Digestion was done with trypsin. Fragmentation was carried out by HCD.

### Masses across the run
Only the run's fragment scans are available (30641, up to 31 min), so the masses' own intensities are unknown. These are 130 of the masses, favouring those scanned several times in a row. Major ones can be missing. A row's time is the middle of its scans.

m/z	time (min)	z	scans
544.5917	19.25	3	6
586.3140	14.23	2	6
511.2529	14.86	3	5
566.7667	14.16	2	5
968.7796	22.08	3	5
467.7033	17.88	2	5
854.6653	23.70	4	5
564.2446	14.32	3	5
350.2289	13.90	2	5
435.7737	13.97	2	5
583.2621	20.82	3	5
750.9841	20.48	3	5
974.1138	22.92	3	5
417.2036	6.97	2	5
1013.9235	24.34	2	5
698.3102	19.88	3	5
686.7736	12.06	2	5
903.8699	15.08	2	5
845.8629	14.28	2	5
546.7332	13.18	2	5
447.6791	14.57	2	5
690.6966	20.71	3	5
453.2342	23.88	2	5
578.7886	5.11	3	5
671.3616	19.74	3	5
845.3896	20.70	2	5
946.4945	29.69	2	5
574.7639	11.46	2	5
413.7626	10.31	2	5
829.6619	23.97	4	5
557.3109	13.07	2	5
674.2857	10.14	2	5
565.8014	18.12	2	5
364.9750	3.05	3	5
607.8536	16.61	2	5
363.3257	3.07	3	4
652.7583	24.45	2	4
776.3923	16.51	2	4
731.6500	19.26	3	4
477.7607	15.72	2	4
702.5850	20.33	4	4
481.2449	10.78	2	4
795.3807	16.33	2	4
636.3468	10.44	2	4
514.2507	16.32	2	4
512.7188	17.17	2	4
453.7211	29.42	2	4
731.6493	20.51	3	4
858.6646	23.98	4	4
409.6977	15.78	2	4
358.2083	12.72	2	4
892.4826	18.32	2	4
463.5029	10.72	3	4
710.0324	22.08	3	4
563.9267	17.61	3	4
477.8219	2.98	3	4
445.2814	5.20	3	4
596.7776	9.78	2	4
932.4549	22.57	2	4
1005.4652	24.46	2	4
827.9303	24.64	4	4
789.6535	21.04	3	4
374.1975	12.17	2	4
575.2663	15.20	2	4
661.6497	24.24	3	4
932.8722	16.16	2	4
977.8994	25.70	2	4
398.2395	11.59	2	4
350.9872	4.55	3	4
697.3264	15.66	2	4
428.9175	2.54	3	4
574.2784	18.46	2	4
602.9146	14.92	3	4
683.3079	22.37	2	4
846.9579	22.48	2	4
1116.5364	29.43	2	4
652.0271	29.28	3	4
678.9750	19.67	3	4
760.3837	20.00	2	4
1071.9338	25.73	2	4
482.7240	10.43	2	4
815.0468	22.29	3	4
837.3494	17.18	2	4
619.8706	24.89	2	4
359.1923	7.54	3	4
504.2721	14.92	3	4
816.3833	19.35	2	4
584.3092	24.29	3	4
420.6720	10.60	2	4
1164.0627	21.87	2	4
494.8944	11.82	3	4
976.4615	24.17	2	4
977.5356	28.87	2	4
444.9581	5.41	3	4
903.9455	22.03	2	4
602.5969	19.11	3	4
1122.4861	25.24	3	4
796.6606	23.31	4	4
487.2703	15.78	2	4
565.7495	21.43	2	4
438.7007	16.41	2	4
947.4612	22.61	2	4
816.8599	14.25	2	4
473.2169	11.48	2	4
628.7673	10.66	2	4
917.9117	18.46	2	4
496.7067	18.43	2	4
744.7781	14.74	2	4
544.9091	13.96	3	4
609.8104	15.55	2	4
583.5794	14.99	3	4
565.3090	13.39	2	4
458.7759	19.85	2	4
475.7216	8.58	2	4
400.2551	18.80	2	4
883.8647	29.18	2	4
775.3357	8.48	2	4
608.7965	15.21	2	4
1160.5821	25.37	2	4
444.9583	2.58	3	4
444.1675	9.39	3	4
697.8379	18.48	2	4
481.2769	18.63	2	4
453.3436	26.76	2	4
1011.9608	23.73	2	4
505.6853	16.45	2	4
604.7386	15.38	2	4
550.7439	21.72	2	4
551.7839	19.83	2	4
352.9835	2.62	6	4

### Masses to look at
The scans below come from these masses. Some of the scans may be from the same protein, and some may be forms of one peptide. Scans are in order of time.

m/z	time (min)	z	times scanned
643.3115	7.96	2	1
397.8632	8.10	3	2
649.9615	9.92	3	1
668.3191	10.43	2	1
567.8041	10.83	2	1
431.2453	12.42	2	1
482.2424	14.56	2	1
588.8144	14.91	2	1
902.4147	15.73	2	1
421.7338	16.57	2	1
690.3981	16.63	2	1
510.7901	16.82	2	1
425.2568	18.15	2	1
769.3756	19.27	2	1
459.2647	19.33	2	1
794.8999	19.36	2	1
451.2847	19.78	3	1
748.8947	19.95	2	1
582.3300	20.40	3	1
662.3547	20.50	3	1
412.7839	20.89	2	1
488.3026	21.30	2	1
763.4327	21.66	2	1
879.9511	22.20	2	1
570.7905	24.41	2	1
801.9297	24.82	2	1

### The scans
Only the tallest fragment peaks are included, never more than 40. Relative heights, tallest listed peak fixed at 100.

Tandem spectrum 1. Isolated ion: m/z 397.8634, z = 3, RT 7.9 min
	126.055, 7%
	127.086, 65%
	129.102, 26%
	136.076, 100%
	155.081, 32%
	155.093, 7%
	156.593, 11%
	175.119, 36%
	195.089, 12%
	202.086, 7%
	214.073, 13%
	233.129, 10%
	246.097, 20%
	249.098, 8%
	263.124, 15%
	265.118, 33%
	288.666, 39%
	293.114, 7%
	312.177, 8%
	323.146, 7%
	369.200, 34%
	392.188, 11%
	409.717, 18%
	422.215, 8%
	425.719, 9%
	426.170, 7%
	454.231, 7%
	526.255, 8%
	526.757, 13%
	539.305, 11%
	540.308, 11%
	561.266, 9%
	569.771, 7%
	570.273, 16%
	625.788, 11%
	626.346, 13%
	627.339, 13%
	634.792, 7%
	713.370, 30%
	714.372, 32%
Candidates:
* GPEGQELAAYR selected as M+1 | unlikely, 20%
* GGQITGGTSQER selected as M+1 | unlikely, 5%
Identified fragments for the first candidate:
127.086,a2
136.076,Y immonium
155.081,b2
175.119,y1
288.666,y5-NH3^2+
392.188,y3-NH3
425.719,y7^2+
454.231,y8^2+

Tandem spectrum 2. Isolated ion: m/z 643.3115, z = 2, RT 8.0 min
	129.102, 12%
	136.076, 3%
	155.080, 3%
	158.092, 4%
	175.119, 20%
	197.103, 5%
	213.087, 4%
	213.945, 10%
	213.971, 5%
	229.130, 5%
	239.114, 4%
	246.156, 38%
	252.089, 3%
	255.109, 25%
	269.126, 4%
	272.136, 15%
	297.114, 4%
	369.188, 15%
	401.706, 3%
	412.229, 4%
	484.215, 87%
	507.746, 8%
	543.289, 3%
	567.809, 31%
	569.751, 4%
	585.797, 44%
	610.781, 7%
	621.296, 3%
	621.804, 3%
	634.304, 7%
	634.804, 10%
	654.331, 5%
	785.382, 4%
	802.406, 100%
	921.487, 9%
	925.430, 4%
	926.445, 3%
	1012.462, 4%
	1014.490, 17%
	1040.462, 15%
Candidates:
* DRPDPATTGEAR | confident, 99%
Identified fragments:
158.092,y1-NH3
175.119,y1
213.087,PD internal
229.130,y2-NH3
246.156,y2
255.109,b2-NH3
272.136,b2
369.188,b3
401.706,y8^2+
484.215,b4
507.746,y10^2+
585.797,y11^2+
634.804,parent-NH3^2+
785.382,y8-NH3
802.406,y8
1014.490,y10
1040.462,b10

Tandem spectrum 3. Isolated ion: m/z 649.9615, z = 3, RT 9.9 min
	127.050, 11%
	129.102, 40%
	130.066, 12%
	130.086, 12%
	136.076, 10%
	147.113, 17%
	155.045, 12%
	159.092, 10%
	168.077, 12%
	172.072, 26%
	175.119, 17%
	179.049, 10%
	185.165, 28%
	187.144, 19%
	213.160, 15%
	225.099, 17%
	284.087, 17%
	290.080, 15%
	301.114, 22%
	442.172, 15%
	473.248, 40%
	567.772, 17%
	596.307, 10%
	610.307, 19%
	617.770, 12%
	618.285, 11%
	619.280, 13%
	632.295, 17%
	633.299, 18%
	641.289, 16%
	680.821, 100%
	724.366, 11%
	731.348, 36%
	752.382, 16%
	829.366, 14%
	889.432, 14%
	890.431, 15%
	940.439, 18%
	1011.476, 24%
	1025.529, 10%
Candidates:
* GNEWTPESGTHAAHPNSR | confident, 99%
Identified fragments:
155.045,b2-NH3
159.092,W immonium
172.072,b2
175.119,y1
284.087,b3-NH3
301.114,b3
473.248,y4
567.772,y11^2+
610.307,y5
632.295,y12^2+
680.821,y13^2+
731.348,y14^2+
752.382,y7
889.432,y8
890.431,y8 iso1

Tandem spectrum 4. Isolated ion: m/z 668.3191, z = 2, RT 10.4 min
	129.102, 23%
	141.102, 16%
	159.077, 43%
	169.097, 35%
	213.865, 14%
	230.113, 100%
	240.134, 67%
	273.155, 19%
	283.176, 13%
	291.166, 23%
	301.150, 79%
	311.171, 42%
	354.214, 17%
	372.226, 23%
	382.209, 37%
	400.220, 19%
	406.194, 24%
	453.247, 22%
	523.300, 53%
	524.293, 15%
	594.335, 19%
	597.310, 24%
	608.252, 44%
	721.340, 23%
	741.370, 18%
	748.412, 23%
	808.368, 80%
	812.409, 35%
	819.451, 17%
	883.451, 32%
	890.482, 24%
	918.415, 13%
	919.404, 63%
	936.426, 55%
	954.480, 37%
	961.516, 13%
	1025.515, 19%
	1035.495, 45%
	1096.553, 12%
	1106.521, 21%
Candidates:
* TGAAVQSISDDGSK | probable, 90%
Identified fragments:
129.102,y1-H2O
159.077,b2
230.113,b3
273.155,y3-H2O
291.166,y3
301.150,b4
372.226,a5
382.209,b5-H2O
400.220,b5
406.194,y4
608.252,y6
721.340,y7
808.368,y8
918.415,y9-H2O
919.404,y9-NH3
936.426,y9
1035.495,y10
Probably mixed in: AAPAAAAAM[+15.9949]APPGPR [z=2] - b3 240.134, b4 311.171, b6 453.247, y5 523.300, y6 594.335, y7 741.370, y8 812.409, y10 954.480, y11 1025.515, y12 1096.553

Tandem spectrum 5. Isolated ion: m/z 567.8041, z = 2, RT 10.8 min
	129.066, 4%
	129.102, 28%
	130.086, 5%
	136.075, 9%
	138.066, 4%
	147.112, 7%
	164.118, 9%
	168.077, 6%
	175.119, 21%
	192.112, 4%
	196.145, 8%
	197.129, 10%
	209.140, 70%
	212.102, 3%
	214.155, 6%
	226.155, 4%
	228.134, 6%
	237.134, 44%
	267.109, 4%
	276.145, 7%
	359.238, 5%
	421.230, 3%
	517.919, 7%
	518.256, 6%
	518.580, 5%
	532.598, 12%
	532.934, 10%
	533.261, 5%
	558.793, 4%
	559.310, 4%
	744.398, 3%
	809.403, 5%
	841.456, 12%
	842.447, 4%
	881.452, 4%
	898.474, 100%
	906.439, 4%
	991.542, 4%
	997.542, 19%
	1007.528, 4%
Candidates:
* HVGPNAAELAR | confident, 99%
Identified fragments:
175.119,y1
209.140,a2
212.102,PN internal
237.134,b2
276.145,b3-H2O
359.238,y3
421.230,y8^2+
558.793,parent-H2O^2+
744.398,y7
841.456,y8
881.452,y9-NH3
898.474,y9
997.542,y10

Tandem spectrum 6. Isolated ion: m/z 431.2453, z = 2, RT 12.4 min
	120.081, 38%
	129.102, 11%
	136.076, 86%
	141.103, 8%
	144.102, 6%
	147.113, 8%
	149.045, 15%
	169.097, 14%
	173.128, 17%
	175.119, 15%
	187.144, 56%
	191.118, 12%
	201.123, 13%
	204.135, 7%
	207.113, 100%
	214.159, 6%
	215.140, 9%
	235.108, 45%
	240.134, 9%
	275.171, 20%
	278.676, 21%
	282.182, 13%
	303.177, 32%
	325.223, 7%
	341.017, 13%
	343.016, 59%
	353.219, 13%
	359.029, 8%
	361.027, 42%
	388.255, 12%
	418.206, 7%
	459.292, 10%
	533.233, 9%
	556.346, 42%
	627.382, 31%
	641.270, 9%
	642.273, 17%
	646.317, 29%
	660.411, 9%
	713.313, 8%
Candidates:
* AYAPALAGK | confident, 99%
Identified fragments:
129.102,y1-H2O
136.076,Y immonium
141.103,AP-CO internal
147.113,y1
169.097,AP internal
204.135,y2
207.113,a2
235.108,b2
240.134,APA internal
275.171,y3
278.676,y6^2+
282.182,PAL internal
353.219,APAL internal
388.255,y4
459.292,y5
556.346,y6
627.382,y7

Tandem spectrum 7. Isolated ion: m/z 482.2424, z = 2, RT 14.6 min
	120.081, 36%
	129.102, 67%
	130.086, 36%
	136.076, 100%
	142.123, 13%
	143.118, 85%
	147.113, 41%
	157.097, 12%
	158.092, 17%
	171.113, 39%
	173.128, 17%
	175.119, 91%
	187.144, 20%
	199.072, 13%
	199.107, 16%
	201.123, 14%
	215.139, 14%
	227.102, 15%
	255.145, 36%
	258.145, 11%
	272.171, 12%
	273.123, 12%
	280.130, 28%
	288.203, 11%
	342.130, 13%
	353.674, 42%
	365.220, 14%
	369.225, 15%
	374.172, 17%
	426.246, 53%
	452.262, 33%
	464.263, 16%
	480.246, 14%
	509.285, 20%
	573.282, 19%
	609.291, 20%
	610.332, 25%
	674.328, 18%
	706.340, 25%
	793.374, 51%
Candidates:
* AVSPEDFAK | confident, 99%
Identified fragments:
120.081,F immonium
129.102,y1-H2O
130.086,y1-NH3
143.118,a2
147.113,y1
171.113,b2
201.123,y2-NH3
258.145,b3
342.130,PED internal
353.674,y6^2+
365.220,y3
480.246,y4
609.291,y5
706.340,y6
793.374,y7

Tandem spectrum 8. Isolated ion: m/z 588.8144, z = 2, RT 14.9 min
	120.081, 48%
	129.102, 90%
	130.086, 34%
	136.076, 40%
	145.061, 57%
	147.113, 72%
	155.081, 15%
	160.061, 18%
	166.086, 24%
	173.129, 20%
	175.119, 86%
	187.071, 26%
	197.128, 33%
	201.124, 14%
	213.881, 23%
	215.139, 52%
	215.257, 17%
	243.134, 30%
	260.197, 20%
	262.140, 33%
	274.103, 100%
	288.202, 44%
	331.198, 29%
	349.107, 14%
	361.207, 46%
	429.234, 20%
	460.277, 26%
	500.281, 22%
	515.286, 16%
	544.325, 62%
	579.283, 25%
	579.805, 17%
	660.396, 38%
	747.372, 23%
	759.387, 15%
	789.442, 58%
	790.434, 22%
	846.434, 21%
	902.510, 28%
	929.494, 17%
Candidates:
* SGEIETVVVDK selected as M+1 | confident, 99%
Identified fragments:
129.102,y1-H2O
130.086,y1-NH3
145.061,b2
147.113,y1
262.140,y2
274.103,b3
361.207,y3
429.234,ETVV internal
460.277,y4
579.805,parent-NH3^2+
660.396,y6
789.442,y7
902.510,y8

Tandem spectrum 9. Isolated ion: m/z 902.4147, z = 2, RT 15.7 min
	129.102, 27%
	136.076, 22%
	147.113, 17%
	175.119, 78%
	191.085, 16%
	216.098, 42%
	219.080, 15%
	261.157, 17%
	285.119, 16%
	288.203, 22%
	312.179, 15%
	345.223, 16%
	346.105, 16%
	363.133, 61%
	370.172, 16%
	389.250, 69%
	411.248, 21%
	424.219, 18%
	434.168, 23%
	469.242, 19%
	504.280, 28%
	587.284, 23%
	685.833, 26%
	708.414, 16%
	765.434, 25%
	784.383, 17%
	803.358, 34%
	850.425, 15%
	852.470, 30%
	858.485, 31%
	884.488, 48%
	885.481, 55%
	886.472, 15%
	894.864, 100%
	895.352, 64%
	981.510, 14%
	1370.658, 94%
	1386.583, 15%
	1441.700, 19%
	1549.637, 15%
Candidates:
* TNM[+15.9949]APGSQVVTDYYNK | confident, 99%
Identified fragments:
129.102,y1-H2O
136.076,Y immonium
147.113,y1
216.098,b2
261.157,y2
346.105,b3-NH3
363.133,b3
370.172,b4-CH4SO
424.219,y3
434.168,b4
469.242,PGSQV internal
587.284,y4
685.833,y12^2+
803.358,y6
1370.658,y12
1441.700,y13

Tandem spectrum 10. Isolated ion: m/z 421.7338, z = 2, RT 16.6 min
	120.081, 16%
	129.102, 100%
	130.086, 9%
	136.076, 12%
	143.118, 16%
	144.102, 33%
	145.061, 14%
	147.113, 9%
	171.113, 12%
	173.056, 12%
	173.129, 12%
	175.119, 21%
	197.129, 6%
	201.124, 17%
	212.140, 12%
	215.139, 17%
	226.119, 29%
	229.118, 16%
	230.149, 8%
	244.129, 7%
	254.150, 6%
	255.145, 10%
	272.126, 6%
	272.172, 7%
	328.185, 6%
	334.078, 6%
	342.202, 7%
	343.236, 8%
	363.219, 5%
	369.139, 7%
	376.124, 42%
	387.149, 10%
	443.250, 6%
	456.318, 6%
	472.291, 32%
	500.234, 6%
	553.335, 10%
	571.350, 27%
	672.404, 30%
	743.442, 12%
Candidates:
* DGVDPVLK | confident, 98%
Identified fragments:
129.102,y1-H2O
130.086,y1-NH3
145.061,a2
147.113,y1
173.056,b2
244.129,a3
272.126,b3
369.139,b4-H2O
387.149,b4
456.318,y4
553.335,y5-H2O
571.350,y5

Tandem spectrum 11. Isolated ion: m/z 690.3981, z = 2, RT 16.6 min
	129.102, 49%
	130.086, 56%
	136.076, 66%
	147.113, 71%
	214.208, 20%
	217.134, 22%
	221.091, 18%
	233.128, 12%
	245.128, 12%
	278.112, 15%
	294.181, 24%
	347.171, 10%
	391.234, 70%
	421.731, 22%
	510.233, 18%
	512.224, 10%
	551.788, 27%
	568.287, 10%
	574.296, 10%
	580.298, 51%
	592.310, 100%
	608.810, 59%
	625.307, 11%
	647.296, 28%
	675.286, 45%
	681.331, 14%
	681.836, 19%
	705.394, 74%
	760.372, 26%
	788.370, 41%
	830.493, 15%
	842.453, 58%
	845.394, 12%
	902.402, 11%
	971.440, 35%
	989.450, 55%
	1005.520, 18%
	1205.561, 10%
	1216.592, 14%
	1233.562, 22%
Candidates:
* AVLEHGIETGIIK | possible, 60%
Identified fragments:
129.102,y1-H2O
130.086,y1-NH3
147.113,y1
551.788,b11-H2O^2+
830.493,y8

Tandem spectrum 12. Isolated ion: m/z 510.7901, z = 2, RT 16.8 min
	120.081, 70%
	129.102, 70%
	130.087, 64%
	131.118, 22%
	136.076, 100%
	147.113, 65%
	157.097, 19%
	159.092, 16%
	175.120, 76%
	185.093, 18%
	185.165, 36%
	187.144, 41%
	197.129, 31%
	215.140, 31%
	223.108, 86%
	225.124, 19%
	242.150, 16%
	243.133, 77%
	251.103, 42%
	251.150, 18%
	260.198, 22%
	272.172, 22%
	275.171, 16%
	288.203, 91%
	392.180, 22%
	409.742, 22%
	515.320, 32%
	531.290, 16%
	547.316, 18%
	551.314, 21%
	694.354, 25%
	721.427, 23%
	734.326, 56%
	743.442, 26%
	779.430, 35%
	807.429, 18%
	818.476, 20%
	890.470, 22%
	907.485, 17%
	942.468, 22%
Candidates:
* IQDLYLAGK | confident, 99%
Identified fragments:
129.102,y1-H2O
130.087,y1-NH3
136.076,Y immonium
147.113,y1
225.124,b2-NH3
242.150,b2
275.171,y3
392.180,DLY internal
551.314,y5
779.430,y7
890.470,y8-NH3
907.485,y8

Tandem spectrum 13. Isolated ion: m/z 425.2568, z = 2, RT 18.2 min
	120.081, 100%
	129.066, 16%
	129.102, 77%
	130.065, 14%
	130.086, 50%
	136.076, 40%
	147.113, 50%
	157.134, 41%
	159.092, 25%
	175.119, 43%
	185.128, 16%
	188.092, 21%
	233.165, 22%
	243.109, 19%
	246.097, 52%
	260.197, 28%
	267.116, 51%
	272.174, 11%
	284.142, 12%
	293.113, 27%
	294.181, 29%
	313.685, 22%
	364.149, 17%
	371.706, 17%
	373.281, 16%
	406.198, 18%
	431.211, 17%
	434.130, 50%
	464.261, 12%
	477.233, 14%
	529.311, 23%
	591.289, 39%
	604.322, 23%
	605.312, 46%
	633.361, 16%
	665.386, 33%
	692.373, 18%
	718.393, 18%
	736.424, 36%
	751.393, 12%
Candidates:
* LAYEILK | confident, 98%
Identified fragments:
129.102,y1-H2O
130.086,y1-NH3
136.076,Y immonium
147.113,y1
157.134,a2
185.128,b2
260.197,y2
364.149,AYE internal
373.281,y3
406.198,YEI internal
477.233,b4
665.386,y5
736.424,y6

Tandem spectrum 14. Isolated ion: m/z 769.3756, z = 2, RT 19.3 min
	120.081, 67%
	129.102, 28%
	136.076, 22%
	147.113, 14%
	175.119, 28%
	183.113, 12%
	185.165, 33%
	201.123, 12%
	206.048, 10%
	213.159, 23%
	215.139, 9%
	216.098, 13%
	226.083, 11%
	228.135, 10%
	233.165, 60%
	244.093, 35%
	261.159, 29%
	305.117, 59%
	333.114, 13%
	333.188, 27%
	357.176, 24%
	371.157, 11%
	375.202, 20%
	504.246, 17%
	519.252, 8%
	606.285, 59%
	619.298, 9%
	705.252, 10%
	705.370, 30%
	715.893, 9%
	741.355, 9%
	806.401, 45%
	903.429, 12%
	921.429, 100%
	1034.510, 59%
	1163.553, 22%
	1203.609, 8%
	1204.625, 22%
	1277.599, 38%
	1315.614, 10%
Candidates:
* FLNELDTVSADSAR | confident, 99%
Identified fragments:
120.081,F immonium
175.119,y1
183.113,TV-H2O internal
201.123,TV internal
216.098,NE-CO internal
226.083,NE-H2O internal
228.135,LN internal
233.165,a2
244.093,NE internal
261.159,b2
333.188,y3
357.176,LNE internal
375.202,b3
504.246,b4
519.252,y5
606.285,y6
806.401,y8
921.429,y9
1034.510,y10
1163.553,y11
1277.599,y12

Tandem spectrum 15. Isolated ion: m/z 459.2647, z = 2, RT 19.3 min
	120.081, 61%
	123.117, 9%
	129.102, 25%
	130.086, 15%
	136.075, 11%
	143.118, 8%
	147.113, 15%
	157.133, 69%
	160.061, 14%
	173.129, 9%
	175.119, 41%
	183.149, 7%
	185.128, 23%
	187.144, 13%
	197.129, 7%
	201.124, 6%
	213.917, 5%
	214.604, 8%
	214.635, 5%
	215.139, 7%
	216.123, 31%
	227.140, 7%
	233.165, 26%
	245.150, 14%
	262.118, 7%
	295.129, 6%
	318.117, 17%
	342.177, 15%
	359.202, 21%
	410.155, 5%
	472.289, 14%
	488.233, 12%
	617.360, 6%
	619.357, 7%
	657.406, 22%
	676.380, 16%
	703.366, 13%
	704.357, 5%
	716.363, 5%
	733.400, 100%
Candidates:
* ALGGFLPSR | confident, 99%
Identified fragments:
120.081,F immonium
157.133,a2
175.119,y1
185.128,b2
262.118,GGF internal
342.177,y3-NH3
359.202,y3
472.289,y4
619.357,y5
676.380,y6
733.400,y7

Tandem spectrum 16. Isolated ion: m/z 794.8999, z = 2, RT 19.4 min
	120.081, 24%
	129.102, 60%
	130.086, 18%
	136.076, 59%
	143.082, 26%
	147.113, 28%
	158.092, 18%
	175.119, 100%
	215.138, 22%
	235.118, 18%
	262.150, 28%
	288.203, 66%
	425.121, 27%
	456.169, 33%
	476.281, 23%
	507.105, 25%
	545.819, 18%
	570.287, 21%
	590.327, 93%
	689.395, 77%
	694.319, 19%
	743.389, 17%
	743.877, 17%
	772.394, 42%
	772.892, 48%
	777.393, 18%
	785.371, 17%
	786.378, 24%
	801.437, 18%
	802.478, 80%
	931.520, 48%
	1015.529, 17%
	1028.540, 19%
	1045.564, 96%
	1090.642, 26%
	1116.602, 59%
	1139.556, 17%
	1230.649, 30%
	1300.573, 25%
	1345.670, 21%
Candidates:
* AATDNANELVNTLSR | confident, 99%
Identified fragments:
143.082,b2
158.092,y1-NH3
175.119,y1
215.138,TL internal
262.150,y2
456.169,b5-NH3
476.281,y4
590.327,y5
689.395,y6
802.478,y7
931.520,y8
1028.540,y9-NH3
1045.564,y9
1116.602,y10
1230.649,y11
1345.670,y12

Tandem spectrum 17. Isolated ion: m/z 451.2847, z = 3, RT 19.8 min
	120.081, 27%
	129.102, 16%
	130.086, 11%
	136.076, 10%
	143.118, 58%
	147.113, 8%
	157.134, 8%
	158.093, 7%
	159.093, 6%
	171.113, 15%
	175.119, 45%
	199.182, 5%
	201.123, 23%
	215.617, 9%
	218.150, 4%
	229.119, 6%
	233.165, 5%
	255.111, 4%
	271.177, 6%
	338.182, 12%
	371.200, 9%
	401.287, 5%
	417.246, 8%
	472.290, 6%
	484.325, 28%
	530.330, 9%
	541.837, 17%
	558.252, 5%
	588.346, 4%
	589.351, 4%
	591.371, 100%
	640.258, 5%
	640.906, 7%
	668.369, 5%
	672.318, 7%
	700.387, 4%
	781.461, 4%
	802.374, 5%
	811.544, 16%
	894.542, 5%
Candidates:
* AVVDRPSIILLR | confident, 99%
Identified fragments:
143.118,a2
158.093,y1-NH3
171.113,b2
175.119,y1
201.123,SI internal
271.177,y2-NH3
401.287,y3
484.325,y8^2+
541.837,y9^2+
591.371,y10^2+
640.906,y11^2+
811.544,y7

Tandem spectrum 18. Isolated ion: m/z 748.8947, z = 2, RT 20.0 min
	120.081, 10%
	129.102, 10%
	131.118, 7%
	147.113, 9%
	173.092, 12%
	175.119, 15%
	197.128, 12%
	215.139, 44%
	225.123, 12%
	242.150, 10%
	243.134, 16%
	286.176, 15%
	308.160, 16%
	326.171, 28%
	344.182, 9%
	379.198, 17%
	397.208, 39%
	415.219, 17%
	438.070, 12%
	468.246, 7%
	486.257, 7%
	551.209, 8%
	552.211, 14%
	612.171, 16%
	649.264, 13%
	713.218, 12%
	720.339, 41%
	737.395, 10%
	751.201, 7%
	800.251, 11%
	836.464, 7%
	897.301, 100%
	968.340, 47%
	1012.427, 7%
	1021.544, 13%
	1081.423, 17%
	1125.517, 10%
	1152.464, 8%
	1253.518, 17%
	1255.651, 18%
Candidates:
* LQSFGQVTNAYIR | probable, 90%
Identified fragments:
120.081,F immonium
175.119,y1
225.123,b2-NH3
242.150,b2
737.395,y6
836.464,y7
1021.544,y9
1255.651,y11

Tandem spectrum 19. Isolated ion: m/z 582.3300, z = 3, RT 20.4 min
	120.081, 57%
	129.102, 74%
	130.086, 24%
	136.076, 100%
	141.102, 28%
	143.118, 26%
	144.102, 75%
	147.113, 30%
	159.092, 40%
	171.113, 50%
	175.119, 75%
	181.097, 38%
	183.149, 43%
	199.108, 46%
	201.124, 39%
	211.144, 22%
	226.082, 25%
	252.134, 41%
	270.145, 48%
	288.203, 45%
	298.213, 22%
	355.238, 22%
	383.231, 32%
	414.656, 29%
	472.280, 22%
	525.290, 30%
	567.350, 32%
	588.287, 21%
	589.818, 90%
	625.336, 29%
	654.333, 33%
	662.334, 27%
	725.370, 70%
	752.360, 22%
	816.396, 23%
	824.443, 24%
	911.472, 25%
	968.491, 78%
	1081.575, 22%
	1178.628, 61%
Candidates:
* PTALLAPLGSVAEHNVR | confident, 99%
Identified fragments:
171.113,a2
175.119,y1
181.097,b2-H2O
183.149,PL-CO internal
199.108,b2
211.144,PL internal
252.134,b3-H2O
270.145,b3
298.213,ALL internal
383.231,b4
525.290,y4
567.350,b6
589.818,y11^2+
625.336,y12^2+
654.333,y5
725.370,y6
824.443,y7
911.472,y8
968.491,y9
1081.575,y10
1178.628,y11

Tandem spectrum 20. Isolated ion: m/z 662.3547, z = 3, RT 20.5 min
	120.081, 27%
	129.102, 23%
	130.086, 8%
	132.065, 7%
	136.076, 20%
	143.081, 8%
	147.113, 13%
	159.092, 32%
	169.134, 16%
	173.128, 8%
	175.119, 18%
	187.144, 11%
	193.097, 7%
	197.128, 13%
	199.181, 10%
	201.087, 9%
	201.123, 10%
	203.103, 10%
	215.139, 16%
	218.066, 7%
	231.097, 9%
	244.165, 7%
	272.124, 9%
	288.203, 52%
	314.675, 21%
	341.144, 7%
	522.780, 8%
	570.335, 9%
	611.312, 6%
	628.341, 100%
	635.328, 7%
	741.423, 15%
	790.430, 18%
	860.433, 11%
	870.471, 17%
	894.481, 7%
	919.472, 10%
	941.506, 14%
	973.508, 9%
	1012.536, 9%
Candidates:
* ITTDKVDSIAAELPQDIR | confident, 99%
Identified fragments:
143.081,AA internal
173.128,SI-CO internal
175.119,y1
187.144,a2
197.128,b2-H2O
201.087,AE internal
201.123,SI internal
203.103,TT internal
215.139,b2
272.124,AAE internal
288.203,y2
314.675,y5^2+
341.144,PQD internal
522.780,b10^2+
611.312,y5-NH3
628.341,y5
741.423,y6
860.433,b8
870.471,y7
941.506,y8
973.508,b9
1012.536,y9

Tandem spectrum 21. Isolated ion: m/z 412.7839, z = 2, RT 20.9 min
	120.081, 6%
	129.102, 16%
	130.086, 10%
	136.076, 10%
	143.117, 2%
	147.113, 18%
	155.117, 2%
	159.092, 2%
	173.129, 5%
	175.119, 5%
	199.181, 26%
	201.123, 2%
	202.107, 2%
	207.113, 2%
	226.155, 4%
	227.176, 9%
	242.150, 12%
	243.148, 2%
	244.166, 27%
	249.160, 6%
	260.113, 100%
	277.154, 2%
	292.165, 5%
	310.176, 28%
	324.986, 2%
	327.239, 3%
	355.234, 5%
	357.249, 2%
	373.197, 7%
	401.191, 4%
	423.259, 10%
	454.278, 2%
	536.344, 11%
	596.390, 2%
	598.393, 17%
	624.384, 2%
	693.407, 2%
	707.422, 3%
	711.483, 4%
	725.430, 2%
Candidates:
* LLGALLPK | confident, 99%
Identified fragments:
129.102,y1-H2O
130.086,y1-NH3
147.113,y1
199.181,a2
226.155,y2-H2O
227.176,b2
242.150,LGA internal
244.166,y2
327.239,a4
355.234,b4
357.249,y3
598.393,y6
711.483,y7

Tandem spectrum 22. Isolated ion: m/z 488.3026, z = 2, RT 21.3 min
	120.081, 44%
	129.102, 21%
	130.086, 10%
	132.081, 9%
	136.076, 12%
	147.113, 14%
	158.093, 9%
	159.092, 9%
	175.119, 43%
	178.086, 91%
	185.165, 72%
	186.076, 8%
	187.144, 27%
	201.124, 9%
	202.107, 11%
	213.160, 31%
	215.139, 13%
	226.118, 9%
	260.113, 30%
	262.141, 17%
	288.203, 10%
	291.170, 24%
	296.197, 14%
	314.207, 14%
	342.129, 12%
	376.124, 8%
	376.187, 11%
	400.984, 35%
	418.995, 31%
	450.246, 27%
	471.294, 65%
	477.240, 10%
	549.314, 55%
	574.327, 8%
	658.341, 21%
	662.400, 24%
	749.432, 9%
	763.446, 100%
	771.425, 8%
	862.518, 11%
Candidates:
* IVTIVAFGR | confident, 99%
Identified fragments:
120.081,F immonium
158.093,y1-NH3
175.119,y1
185.165,a2
187.144,TI-CO internal
201.124,VT internal
213.160,b2
215.139,TI internal
296.197,b3-H2O
314.207,b3
450.246,y4
549.314,y5
662.400,y6
763.446,y7
862.518,y8

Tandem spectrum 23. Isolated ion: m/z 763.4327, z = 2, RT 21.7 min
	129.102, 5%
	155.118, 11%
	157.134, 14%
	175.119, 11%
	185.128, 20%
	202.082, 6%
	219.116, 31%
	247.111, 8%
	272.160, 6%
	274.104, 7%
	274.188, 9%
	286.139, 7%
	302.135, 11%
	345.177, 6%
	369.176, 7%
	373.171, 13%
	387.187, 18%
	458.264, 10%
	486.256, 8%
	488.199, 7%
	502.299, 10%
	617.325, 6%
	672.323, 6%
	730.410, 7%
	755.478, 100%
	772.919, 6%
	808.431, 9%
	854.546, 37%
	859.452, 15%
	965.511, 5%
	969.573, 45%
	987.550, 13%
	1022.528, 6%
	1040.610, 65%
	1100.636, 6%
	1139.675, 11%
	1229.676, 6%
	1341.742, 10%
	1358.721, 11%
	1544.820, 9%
Candidates:
* LASDVADVPSVIIAR | confident, 99%
Identified fragments:
157.134,a2
175.119,y1
185.128,b2
272.160,b3
274.104,ASD internal
286.139,DVA internal
302.135,SDV internal
369.176,b4-H2O
373.171,ASDV internal
387.187,b4
458.264,a5
486.256,b5
672.323,b7
755.478,y7
854.546,y8
969.573,y9
1040.610,y10
1139.675,y11
1341.742,y13

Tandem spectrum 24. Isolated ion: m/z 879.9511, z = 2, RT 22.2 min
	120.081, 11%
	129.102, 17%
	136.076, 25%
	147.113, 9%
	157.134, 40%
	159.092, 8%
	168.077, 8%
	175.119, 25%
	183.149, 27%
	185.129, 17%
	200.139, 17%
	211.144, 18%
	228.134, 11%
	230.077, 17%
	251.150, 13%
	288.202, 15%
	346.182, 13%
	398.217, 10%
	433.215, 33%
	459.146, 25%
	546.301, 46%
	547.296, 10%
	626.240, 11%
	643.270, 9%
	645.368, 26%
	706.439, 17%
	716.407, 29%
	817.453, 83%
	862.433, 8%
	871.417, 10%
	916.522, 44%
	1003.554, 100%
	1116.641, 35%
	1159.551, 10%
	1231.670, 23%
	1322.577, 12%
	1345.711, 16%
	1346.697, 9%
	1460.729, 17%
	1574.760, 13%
Candidates:
* AINDNDLSVTAVLSGNR | confident, 99%
Identified fragments:
157.134,a2
175.119,y1
185.129,b2
200.139,IN-CO internal
228.134,IN internal
230.077,ND internal
346.182,y3
433.215,y4
459.146,NDND internal
546.301,y5
626.240,b6-NH3
643.270,b6
645.368,y6
716.407,y7
817.453,y8
916.522,y9
1003.554,y10
1116.641,y11
1231.670,y12
1345.711,y13
1460.729,y14

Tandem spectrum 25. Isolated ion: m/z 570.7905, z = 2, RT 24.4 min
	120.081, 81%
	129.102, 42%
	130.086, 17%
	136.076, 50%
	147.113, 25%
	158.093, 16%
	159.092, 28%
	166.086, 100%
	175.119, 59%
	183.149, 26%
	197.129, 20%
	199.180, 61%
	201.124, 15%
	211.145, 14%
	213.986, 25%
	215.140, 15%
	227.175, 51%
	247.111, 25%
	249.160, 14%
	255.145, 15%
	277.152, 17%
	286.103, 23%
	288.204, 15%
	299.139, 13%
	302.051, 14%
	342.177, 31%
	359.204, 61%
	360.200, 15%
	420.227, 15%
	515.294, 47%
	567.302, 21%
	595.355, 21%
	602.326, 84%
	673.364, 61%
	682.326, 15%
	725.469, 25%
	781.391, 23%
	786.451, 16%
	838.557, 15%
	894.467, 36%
Candidates:
* VM[+15.9949]LVDFWSK | confident, 99%
Identified fragments:
120.081,F immonium
129.102,y1-H2O
130.086,y1-NH3
147.113,y1
159.092,W immonium
247.111,b2
360.200,b3
420.227,y3
567.302,y4
682.326,y5
781.391,y6
894.467,y7

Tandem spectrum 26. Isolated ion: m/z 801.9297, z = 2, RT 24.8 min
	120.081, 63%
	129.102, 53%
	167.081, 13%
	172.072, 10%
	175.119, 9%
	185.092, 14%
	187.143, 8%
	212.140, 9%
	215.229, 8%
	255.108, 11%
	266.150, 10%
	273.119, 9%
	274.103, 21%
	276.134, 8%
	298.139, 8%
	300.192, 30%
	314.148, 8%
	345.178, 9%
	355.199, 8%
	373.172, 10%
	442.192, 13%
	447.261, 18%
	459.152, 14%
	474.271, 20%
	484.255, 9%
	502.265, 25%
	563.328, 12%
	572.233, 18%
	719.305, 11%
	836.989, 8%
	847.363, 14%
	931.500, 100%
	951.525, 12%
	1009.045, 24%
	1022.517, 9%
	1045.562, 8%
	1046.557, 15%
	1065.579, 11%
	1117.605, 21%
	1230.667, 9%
Candidates:
* TGDVLSVPVGDAFLGR | probable, 85%
Identified fragments:
120.081,F immonium
175.119,y1
274.103,b3
300.192,VLS internal
345.178,a4
373.172,b4
563.328,y5
931.500,y9
1022.517,b11-H2O
1117.605,y11
1230.667,y12

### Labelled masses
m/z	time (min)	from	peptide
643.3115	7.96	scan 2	DRPDPATTGEAR
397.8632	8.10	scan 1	GPEGQELAAYR selected as M+1 (only a guess)
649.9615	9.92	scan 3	GNEWTPESGTHAAHPNSR
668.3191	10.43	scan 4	TGAAVQSISDDGSK
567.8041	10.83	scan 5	HVGPNAAELAR
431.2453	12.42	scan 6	AYAPALAGK
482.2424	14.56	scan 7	AVSPEDFAK
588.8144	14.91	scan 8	SGEIETVVVDK selected as M+1
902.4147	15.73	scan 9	TNM[+15.9949]APGSQVVTDYYNK
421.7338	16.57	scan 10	DGVDPVLK
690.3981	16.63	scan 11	AVLEHGIETGIIK (uncertain)
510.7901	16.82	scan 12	IQDLYLAGK
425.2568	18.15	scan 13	LAYEILK
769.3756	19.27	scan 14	FLNELDTVSADSAR
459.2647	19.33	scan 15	ALGGFLPSR
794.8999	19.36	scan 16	AATDNANELVNTLSR
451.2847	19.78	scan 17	AVVDRPSIILLR
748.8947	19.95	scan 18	LQSFGQVTNAYIR
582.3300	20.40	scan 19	PTALLAPLGSVAEHNVR
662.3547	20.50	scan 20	ITTDKVDSIAAELPQDIR
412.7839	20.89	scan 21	LLGALLPK
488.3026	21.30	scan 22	IVTIVAFGR
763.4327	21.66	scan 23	LASDVADVPSVIIAR
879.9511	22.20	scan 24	AINDNDLSVTAVLSGNR
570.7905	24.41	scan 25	VM[+15.9949]LVDFWSK
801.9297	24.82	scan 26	TGDVLSVPVGDAFLGR